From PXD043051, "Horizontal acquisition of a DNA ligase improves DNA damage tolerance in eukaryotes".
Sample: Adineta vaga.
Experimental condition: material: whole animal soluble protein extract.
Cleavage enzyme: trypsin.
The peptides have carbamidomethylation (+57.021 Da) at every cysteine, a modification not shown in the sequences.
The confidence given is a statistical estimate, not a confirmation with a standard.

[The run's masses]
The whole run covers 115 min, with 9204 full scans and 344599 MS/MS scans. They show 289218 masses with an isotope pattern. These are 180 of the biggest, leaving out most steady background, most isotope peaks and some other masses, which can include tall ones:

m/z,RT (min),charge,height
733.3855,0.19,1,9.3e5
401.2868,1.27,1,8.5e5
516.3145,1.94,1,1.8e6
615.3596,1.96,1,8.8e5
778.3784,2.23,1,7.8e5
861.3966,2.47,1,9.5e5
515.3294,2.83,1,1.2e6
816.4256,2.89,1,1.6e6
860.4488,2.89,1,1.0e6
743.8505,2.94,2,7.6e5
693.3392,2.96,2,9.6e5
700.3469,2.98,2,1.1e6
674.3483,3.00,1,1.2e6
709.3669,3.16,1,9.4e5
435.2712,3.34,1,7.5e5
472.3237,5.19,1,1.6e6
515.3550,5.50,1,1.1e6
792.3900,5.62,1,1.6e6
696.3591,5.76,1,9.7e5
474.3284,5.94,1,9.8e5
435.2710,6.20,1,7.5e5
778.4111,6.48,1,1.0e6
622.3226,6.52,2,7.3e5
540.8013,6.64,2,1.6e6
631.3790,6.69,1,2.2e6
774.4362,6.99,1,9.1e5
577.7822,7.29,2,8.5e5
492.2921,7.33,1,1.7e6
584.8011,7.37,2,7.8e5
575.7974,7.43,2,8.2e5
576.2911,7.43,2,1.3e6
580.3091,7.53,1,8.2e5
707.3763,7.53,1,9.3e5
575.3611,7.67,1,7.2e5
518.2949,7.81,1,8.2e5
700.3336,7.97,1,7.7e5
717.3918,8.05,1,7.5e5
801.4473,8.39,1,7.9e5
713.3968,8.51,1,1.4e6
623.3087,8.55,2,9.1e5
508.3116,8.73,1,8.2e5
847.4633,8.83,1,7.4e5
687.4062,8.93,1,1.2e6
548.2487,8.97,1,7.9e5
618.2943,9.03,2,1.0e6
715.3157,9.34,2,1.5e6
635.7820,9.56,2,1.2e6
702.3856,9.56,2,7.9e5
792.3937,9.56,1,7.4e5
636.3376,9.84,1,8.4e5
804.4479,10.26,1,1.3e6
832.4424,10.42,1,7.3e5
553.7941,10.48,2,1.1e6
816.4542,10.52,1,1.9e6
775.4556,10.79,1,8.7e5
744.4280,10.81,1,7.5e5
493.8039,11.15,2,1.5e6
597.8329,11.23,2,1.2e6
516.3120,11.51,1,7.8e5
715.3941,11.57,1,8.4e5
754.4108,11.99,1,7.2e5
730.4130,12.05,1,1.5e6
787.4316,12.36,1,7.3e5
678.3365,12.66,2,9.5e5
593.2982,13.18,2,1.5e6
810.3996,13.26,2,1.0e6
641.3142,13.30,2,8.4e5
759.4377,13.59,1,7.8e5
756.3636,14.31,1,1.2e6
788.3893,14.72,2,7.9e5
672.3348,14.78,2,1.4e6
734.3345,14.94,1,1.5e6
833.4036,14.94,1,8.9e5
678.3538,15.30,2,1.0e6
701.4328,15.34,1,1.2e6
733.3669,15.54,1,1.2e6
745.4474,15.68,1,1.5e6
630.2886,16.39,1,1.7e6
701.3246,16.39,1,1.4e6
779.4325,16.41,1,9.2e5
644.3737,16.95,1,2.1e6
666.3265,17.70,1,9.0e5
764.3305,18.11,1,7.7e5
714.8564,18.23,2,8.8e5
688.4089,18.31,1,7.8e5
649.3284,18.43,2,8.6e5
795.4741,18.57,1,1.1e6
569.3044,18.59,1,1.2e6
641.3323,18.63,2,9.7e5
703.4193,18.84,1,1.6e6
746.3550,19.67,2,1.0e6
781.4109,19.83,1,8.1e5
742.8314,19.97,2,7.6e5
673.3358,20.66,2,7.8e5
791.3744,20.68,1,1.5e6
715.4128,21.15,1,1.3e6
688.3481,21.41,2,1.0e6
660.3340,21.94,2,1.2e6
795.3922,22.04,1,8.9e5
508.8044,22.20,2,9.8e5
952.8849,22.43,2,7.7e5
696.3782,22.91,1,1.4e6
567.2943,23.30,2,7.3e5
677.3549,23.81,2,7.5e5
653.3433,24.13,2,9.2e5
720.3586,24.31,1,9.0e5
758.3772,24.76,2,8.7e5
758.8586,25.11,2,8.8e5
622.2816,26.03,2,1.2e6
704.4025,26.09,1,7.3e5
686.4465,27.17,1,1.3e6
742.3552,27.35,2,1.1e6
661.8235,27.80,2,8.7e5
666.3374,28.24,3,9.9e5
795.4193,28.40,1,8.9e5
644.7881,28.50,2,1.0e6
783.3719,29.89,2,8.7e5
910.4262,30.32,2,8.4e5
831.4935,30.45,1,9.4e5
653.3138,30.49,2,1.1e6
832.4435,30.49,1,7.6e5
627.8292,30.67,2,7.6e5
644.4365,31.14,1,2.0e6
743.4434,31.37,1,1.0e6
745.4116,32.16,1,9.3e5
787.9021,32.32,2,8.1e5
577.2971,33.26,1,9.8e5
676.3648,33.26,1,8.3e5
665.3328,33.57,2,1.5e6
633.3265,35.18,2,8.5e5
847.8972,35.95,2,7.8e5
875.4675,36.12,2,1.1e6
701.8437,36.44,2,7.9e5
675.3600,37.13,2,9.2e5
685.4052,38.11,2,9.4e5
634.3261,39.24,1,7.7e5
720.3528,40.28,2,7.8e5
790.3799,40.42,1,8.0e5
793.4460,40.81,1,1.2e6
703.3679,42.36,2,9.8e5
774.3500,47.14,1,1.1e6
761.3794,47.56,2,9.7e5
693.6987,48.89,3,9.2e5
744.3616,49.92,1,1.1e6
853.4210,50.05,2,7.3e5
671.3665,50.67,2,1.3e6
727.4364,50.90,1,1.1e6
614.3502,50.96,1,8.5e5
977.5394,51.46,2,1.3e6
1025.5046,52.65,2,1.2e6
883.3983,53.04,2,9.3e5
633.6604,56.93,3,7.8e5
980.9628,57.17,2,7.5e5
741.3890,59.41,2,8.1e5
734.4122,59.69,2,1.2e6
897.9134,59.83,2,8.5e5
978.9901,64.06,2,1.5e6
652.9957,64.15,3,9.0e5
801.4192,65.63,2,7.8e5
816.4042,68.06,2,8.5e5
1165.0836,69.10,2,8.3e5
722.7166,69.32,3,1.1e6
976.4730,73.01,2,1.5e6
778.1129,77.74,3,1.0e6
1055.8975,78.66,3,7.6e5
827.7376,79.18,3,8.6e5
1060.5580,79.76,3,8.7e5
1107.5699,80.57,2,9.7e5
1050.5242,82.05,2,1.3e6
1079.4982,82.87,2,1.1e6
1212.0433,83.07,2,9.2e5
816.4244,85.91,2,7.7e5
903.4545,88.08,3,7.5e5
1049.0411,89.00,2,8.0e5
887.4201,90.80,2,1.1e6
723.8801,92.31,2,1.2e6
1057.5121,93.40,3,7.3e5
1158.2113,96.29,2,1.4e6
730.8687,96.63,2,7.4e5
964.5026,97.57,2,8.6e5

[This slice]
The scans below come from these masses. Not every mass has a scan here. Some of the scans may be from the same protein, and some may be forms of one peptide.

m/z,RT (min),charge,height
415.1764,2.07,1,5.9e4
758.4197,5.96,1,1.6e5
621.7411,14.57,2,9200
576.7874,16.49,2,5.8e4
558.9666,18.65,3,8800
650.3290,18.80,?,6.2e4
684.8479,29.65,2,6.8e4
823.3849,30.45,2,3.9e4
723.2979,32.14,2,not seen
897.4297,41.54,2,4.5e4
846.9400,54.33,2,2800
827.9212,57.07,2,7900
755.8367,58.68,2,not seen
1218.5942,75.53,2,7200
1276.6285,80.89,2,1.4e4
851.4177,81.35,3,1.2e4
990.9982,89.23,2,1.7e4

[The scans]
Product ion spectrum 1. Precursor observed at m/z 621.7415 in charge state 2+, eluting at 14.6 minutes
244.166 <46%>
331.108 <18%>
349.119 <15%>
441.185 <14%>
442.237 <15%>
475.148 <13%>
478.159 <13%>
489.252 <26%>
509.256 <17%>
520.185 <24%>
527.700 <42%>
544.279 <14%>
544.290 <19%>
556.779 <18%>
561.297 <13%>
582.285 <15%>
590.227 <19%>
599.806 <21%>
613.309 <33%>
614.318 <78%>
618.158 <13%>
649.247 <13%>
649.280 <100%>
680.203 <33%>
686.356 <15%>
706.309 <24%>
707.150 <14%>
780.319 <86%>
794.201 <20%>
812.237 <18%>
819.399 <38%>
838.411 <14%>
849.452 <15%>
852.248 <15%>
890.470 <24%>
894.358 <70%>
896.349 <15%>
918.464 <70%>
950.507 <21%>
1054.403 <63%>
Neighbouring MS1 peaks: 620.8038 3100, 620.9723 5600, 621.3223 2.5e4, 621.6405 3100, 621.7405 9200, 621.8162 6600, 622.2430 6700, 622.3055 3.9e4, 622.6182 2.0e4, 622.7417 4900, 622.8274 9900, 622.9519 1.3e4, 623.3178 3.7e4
Assigned peaks: y(2) 244.166, y(4) 489.252, y(5) 649.280, y(6) 780.319, y(7) 894.358, y(8) 1054.403, y(8)^2 527.700, b(3) 349.119, b(3)-18 331.108
Best hit: STCNMCNMPK
Confidence: very strong
Also possible: n/a

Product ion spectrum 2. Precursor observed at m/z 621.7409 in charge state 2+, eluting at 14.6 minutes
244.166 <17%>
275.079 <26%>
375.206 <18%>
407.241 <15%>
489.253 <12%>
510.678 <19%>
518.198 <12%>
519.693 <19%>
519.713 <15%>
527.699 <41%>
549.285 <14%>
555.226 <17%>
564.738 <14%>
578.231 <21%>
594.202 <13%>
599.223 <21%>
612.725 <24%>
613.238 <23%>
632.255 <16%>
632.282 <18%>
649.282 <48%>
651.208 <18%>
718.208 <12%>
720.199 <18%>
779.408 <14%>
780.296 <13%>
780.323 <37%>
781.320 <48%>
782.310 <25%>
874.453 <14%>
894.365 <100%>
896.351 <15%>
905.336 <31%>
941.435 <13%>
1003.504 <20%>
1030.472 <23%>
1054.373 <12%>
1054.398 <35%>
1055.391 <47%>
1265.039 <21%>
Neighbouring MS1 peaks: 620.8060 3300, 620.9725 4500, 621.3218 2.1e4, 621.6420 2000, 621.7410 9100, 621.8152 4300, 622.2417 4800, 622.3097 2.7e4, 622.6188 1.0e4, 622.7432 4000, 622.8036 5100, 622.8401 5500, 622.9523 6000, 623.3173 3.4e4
Same precursor as scan 1 and at about the same time. Recurring here: scan 1's y(2), y(4), y(5), y(6), y(7), y(8) and y(8)^2.
Assigned peaks: y(2) 244.166, y(3) 375.206, y(4) 489.253, y(5) 649.282, y(6) 780.323, y(7) 894.365, y(8) 1054.398, y(8)^2 527.699, y(9)^2 578.231, b(5) 594.202, y(5)-17 632.255, int CN 275.079
Best hit: STCNMCNMPK
Confidence: very strong
Also possible: n/a

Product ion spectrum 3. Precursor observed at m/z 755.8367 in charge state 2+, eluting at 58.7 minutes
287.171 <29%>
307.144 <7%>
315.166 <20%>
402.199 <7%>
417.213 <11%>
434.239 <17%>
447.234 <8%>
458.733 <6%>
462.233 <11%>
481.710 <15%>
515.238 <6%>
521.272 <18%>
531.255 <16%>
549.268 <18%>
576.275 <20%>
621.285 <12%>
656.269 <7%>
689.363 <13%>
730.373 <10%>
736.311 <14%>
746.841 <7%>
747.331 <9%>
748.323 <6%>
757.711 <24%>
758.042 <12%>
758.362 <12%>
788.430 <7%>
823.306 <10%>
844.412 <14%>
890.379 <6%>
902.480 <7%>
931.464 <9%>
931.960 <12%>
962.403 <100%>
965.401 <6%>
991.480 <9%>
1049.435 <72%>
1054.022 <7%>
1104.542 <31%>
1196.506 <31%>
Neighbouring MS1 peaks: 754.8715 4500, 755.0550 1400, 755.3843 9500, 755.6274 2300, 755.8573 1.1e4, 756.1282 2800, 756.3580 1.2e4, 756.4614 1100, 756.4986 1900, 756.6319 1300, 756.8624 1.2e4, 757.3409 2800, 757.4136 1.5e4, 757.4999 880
Assigned peaks: y(2) 307.144, y(4) 621.285, y(5) 736.311, y(7) 962.403, y(7)^2 481.710, y(8) 1049.435, y(9) 1196.506, b(4) 315.166, b(5) 462.233, b(6) 549.268, b(9) 890.379, b(6)-18 531.255, a(4) 287.171, a(5) 434.239, a(6) 521.272, precursor-18^2 746.841, precursor-17^2 747.331, int PEDWQ 656.269
Best hit: SGGLFSPEDWQCK
Confidence: very strong
Also possible: n/a
Likely also present: DEYSDNVLEWNK (2+, m/z 756.34): y(3) 447.234, y(4) 576.275, y(5) 689.363, y(6) 788.430, b(7) 823.306, y(7) 902.480

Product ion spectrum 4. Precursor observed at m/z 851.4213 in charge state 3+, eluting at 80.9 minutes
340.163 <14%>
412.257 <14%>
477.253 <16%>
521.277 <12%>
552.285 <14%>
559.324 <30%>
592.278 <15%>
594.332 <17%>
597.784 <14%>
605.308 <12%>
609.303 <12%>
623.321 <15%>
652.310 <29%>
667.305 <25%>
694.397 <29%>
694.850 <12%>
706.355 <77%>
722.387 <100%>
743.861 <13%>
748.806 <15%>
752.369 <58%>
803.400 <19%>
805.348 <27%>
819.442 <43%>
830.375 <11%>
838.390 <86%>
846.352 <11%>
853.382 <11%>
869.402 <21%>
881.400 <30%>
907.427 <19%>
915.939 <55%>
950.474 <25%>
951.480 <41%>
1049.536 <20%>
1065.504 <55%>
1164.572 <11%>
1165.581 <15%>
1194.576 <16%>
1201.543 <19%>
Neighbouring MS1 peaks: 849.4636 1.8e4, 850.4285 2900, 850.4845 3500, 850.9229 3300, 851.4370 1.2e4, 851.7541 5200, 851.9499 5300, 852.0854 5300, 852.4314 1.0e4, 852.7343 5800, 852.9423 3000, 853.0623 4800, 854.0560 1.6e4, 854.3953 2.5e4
Assigned peaks: y(4) 477.253, y(5) 605.308, y(6) 706.355, y(8) 950.474, y(9) 1065.504, y(10) 1164.572, y(13)^2 752.369, y(16)^2 915.939, b(4) 412.257, b(5) 559.324, b(6) 722.387, b(7) 819.442, b(9) 1049.536, y(13)-17^2 743.861, y(16)-17^2 907.427, a(6) 694.397, int PNQ 340.163, int LQFY 552.285, int PETPNQ 667.305, y(10)+i 1165.581
Best hit: AVLQFYPETPNQVDMITQQAMK
Confidence: very strong
Also possible: n/a

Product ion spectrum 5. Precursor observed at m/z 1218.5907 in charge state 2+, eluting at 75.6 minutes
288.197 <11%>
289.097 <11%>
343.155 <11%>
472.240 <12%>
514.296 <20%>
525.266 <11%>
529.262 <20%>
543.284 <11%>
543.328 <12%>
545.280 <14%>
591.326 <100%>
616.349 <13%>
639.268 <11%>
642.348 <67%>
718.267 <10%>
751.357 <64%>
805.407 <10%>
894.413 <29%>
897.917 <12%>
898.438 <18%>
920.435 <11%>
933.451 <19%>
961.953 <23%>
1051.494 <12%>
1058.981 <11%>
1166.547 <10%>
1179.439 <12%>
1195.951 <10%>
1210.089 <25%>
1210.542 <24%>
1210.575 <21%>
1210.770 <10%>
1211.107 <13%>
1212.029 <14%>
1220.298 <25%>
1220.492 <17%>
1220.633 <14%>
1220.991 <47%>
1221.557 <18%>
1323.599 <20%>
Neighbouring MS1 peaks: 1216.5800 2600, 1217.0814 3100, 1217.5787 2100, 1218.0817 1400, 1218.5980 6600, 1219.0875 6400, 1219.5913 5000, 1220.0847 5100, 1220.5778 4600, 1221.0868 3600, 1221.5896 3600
Assigned peaks: y(5) 591.326, y(6) 751.357, y(11) 1323.599, y(15)^2 897.917, y(16)^2 933.451, y(17)^2 961.953, b(5) 514.296, b(7) 642.348, precursor-17^2 1210.089
Best hit: VTALEGAPFNINCNAICPGYVR
Confidence: strong
Also possible: n/a

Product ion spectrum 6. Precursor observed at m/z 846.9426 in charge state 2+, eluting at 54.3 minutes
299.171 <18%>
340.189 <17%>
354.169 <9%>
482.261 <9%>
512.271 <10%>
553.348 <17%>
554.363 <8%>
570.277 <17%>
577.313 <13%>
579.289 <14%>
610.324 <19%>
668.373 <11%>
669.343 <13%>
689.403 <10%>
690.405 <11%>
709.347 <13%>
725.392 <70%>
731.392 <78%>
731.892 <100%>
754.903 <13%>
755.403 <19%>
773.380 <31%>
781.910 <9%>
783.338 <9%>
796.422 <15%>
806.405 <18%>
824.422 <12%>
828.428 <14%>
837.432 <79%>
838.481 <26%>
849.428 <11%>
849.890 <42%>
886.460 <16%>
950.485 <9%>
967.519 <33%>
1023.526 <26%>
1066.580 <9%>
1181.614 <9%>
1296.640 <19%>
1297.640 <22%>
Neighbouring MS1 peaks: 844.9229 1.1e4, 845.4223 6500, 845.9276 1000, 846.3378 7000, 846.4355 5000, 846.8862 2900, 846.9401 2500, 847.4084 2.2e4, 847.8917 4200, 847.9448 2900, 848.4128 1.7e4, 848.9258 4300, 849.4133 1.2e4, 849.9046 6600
Assigned peaks: nothing assigned
Best hit: no confident match

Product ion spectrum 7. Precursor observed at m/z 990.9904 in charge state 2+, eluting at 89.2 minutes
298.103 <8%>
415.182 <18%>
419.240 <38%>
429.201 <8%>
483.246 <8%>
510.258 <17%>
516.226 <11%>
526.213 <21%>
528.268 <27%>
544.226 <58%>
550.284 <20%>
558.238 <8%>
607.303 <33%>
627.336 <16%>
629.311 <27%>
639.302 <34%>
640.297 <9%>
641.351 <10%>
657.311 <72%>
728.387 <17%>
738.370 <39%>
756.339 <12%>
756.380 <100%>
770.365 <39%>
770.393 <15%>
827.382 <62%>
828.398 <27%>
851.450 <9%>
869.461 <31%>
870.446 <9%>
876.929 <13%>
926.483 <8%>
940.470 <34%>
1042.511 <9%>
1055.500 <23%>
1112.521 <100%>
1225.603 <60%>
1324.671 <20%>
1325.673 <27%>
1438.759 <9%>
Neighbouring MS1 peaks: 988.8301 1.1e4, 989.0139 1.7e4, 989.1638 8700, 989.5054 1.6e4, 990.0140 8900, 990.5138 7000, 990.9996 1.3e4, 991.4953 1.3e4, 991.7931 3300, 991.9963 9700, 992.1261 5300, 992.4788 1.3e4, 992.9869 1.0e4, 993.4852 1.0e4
Assigned peaks: y(3) 419.240, y(4) 550.284, y(5) 607.303, y(6) 770.365, y(7) 827.382, y(8) 940.470, y(9) 1055.500, y(10) 1112.521, y(11) 1225.603, y(12) 1324.671, y(16)^2 876.929, b(4) 415.182, b(5) 544.226, b(6) 657.311, b(7) 756.380, b(8) 869.461, b(9) 926.483, b(5)-18 526.213, b(6)-18 639.302, b(7)-18 738.370, b(8)-18 851.450, a(5) 516.226, a(6) 629.311, a(7) 728.387, int EGEL 429.201, y(12)+i 1325.673
Best hit: EVEGELVLGDIGYGMPFR
Confidence: very strong
Also possible: n/a

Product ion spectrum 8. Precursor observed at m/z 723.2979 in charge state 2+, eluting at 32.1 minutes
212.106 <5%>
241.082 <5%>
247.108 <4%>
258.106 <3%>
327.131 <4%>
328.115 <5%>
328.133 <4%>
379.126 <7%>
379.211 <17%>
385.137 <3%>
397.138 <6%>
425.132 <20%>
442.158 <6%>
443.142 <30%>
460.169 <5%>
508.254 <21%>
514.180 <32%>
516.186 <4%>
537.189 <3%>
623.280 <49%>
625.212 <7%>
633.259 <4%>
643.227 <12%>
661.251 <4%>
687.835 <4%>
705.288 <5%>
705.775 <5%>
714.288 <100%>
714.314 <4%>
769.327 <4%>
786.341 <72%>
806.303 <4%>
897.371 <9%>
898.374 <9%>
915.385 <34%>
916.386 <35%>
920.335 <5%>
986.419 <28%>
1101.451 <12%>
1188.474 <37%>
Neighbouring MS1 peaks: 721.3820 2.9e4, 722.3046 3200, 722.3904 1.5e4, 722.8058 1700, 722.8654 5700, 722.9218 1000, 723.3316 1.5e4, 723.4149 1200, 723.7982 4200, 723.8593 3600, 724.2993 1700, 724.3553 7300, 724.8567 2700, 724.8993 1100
Assigned peaks: nothing assigned
Best hit: none found

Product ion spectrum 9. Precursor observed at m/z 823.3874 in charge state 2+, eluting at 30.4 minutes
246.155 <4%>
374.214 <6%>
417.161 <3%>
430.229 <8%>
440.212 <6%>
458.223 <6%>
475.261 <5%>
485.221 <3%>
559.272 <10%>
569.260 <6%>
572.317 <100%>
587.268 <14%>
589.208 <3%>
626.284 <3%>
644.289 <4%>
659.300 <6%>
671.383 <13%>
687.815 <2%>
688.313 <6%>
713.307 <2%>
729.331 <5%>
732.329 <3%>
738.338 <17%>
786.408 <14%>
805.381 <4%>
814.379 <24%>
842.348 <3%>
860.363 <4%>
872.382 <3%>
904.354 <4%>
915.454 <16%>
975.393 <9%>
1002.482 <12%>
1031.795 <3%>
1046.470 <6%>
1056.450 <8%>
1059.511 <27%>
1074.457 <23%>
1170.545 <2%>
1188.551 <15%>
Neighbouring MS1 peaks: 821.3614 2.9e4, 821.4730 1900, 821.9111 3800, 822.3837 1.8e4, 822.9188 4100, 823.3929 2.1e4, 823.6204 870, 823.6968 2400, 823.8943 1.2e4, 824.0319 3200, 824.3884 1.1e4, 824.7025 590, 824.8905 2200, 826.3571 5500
Assigned peaks: y(2) 246.155, y(3) 374.214, y(4) 475.261, y(5) 572.317, y(6) 671.383, y(7) 786.408, y(8) 915.454, y(9) 1002.482, y(10) 1059.511, y(11) 1188.551, y(12)^2 659.300, y(13)^2 687.815, y(14)^2 738.338, b(5) 458.223, b(6) 587.268, b(7) 644.289, b(9) 860.363, b(10) 975.393, b(11) 1074.457, y(11)-18 1170.545, y(14)-18^2 729.331, b(5)-18 440.212, b(6)-18 569.260, b(7)-18 626.284, b(8)-18 713.307, b(9)-18 842.348, b(11)-18 1056.450, a(5) 430.229, a(6) 559.272, a(11) 1046.470, precursor-18^2 814.379, int TGEE 417.161
Best hit: GLTGEEGSEDVPTQAR
Confidence: very strong
Also possible: n/a

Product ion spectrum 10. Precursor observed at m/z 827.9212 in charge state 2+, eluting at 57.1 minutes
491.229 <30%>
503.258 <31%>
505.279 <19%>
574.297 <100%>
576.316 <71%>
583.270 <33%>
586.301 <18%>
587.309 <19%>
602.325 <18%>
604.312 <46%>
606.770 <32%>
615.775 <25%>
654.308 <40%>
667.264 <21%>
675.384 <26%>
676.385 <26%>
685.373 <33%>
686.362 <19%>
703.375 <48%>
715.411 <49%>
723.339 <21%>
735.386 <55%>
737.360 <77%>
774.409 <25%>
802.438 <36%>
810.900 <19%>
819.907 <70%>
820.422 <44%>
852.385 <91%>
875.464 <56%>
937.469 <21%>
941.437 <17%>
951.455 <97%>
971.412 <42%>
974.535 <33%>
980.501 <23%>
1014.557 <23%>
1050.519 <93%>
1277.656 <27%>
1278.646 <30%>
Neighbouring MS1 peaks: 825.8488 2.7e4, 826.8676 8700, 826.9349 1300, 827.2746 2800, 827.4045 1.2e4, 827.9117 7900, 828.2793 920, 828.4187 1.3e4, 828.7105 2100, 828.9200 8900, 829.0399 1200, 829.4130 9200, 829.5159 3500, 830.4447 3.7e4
Assigned peaks: y(5) 574.297, y(6) 737.360, y(7) 852.385, y(8) 951.455, y(9) 1050.519, y(12) 1277.656, b(6) 491.229, b(7) 604.312, b(8) 703.375, b(9) 802.438, b(7)-18 586.301, b(8)-18 685.373, a(7) 576.316, a(8) 675.384, b(7)-18+i 587.309, a(8)+i 676.385
Best hit: AGFTGGLVVDYPNSTR via the M+1 peak
Confidence: strong
Also possible: n/a

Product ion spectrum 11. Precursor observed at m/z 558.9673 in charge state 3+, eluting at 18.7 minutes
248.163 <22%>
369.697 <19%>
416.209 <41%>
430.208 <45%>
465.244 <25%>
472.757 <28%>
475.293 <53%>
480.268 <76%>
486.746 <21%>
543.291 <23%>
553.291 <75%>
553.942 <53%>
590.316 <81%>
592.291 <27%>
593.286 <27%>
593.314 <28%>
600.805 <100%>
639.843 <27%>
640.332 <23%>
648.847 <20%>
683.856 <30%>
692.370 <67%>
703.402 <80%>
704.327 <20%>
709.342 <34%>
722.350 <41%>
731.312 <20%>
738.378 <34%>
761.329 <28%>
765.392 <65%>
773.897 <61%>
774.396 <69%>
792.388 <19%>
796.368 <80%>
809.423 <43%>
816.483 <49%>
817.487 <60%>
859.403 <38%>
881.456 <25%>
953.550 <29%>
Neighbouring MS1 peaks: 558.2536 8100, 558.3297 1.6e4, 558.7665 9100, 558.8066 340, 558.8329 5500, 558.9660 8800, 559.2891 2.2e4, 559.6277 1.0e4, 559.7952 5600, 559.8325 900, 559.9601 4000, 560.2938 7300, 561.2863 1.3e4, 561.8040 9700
Assigned peaks: y(2) 248.163, y(4) 475.293, y(5) 590.316, y(6) 703.402, y(7) 816.483, y(8) 953.550, y(11)^2 648.847, y(12)^2 692.370, y(13)^2 773.897, b(6) 722.350, b(7) 859.403, b(7)^2 430.208, b(8)^2 486.746, b(9)^2 543.291, b(10)^2 600.805, y(11)-18^2 639.843, y(11)-17^2 640.332, y(12)-17^2 683.856, y(13)-17^2 765.392, b(6)-18 704.327, b(10)-17^2 592.291, precursor-17^3 553.291, y(13)^2+i 774.396
Best hit: KYSQNTHIIDVQTK
Confidence: very strong
Also possible: n/a

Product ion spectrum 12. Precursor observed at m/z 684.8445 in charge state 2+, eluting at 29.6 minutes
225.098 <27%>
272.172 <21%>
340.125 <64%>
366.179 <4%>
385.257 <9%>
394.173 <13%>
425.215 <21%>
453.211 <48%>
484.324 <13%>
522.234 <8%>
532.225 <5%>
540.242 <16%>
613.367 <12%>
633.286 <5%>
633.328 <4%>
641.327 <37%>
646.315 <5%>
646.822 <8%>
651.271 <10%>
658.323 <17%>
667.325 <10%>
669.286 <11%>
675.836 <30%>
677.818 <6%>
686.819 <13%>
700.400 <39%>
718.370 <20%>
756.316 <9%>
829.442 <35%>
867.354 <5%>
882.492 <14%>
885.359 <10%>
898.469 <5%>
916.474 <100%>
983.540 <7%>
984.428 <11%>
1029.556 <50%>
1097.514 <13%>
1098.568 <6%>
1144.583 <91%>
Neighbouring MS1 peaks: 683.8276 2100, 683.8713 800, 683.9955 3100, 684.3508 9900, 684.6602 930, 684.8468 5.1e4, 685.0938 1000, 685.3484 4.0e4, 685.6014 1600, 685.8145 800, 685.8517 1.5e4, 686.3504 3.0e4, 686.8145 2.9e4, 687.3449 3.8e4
Assigned peaks: y(2) 272.172, y(3) 385.257, y(4) 484.324, y(5) 613.367, y(6) 700.400, y(7) 829.442, y(8) 916.474, y(9) 1029.556, y(10) 1144.583, y(11)^2 641.327, b(2) 225.098, b(3) 340.125, b(4) 453.211, b(5) 540.242, b(6) 669.286, b(7) 756.316, b(8) 885.359, b(9) 984.428, b(10) 1097.514, y(8)-18 898.469, b(5)-18 522.234, b(6)-18 651.271, b(8)-18 867.354, a(4) 425.215, precursor-18^2 675.836, int HDI 366.179
Best hit: SHDISESEVIPR
Confidence: very strong
Also possible: n/a

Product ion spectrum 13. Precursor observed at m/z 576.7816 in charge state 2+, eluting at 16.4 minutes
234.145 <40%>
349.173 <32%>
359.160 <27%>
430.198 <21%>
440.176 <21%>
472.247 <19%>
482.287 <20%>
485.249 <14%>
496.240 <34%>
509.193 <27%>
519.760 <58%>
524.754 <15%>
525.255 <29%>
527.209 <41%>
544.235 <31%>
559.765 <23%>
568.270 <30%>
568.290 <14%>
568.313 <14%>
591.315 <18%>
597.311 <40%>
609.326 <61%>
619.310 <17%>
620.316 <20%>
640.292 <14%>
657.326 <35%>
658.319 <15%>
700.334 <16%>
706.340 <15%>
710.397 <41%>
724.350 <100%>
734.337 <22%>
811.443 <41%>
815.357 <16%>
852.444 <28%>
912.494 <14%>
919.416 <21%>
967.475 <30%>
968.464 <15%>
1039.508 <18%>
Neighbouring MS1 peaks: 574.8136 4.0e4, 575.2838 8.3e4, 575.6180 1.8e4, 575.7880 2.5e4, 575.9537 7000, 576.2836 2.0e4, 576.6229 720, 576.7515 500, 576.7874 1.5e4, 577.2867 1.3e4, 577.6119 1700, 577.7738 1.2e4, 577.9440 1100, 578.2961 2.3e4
Assigned peaks: y(2) 234.145, y(3) 349.173, y(4) 496.240, y(5) 609.326, y(6) 724.350, y(7) 852.444, y(8) 967.475, y(9)^2 519.760, b(5) 544.235, b(6) 657.326, b(8) 919.416, y(5)-18 591.315, y(6)-18 706.340, b(5)-17 527.209, b(6)-17 640.292, precursor-17^2 568.270
Best hit: NADKDIFDSK
Confidence: moderate
Also possible: n/a

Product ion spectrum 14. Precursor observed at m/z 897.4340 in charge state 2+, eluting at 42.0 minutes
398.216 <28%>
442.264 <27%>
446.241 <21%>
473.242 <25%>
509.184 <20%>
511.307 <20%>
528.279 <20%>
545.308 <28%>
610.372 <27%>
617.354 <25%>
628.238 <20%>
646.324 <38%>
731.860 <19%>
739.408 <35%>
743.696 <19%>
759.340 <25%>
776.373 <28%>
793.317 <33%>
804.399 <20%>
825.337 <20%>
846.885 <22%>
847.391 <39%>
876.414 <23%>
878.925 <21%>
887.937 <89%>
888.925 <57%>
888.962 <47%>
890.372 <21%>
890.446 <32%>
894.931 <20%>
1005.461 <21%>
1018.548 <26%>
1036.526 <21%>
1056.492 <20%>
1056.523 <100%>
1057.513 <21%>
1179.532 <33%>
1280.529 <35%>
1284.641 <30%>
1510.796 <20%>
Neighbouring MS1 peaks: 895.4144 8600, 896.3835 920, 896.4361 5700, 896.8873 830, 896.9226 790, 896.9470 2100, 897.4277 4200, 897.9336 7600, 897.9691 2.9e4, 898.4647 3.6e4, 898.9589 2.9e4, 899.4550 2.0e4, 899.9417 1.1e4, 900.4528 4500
Assigned peaks: nothing assigned
Best hit: none found

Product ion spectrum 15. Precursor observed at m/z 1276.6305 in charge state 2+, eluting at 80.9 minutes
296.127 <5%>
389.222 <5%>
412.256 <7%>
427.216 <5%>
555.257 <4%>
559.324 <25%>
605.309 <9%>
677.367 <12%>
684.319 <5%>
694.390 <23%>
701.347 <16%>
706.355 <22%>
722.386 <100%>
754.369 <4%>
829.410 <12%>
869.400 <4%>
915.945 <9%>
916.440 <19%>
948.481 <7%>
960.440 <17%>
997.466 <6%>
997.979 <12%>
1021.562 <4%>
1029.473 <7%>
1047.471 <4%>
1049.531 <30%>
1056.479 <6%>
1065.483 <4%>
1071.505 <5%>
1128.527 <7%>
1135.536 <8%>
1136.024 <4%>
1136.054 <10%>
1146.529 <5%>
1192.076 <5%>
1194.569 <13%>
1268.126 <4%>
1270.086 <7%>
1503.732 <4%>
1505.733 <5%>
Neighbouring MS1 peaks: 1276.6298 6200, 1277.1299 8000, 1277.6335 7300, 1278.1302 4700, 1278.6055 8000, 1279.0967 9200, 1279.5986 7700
The same neutral mass as scan 4, in a different charge state and at about the same time. Shared peaks include that scan's b(4), b(5), b(6), b(9), y(5), y(6) and y(16)^2.
Assigned peaks: y(5) 605.309, y(6) 706.355, y(13) 1503.732, y(16)^2 915.945, y(17)^2 997.466, b(4) 412.256, b(5) 559.324, b(6) 722.386, b(8) 948.481, b(9) 1049.531, a(6) 694.390, precursor-17^2 1268.126
Best hit: AVLQFYPETPNQVDMITQQAMK
Confidence: strong
Also possible: n/a

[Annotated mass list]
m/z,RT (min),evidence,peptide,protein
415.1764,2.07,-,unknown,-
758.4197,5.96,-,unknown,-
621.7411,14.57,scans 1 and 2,STCNMCNMPK,Uncharacterized protein (A0A815ZIT2)
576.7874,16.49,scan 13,NADKDIFDSK (uncertain),-
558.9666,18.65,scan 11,KYSQNTHIIDVQTK,18S rRNA (guanine-N(7))-methyltransferase (A0A814YZA7)
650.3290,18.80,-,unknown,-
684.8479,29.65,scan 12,SHDISESEVIPR,3-oxoacyl-[acyl-carrier-protein] reductase (A0A813S2L5)
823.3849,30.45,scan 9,GLTGEEGSEDVPTQAR,18S rRNA (guanine-N(7))-methyltransferase (A0A814YZA7)
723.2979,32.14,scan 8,unknown,-
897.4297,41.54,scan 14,unknown,-
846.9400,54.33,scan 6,unknown,-
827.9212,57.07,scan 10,AGFTGGLVVDYPNSTR via the M+1 peak,18S rRNA (guanine-N(7))-methyltransferase (A0A814YZA7)
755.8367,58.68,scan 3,SGGLFSPEDWQCK,a variant or close relative of Uncharacterized protein (A0A815ZIT2)
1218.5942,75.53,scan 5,VTALEGAPFNINCNAICPGYVR,3-oxoacyl-[acyl-carrier-protein] reductase (A0A813S2L5)
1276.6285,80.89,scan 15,AVLQFYPETPNQVDMITQQAMK,a variant or close relative of 18S rRNA (guanine-N(7))-methyltransferase (A0A814YZA7)
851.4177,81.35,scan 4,AVLQFYPETPNQVDMITQQAMK,a variant or close relative of 18S rRNA (guanine-N(7))-methyltransferase (A0A814YZA7)
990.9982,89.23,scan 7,EVEGELVLGDIGYGMPFR,18S rRNA (guanine-N(7))-methyltransferase (A0A814YZA7)

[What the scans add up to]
- Scans 1, 2 and 3: 2 peptides of Uncharacterized protein (BJG266_LOCUS33245, A0A815ZIT2, Adineta steineri) or of its close relatives.
- Scans 4, 7, 9, 10, 11 and 15: 5 peptides of 18S rRNA (guanine-N(7))-methyltransferase (EDS130_LOCUS27176, A0A814YZA7, Adineta ricciae) or of its close relatives.
- Scans 5 and 12: 2 peptides of 3-oxoacyl-[acyl-carrier-protein] reductase (EDS130_LOCUS19714, A0A813S2L5, Adineta ricciae). These scans cover residues 165-186 and 200-211 of its 257 residues.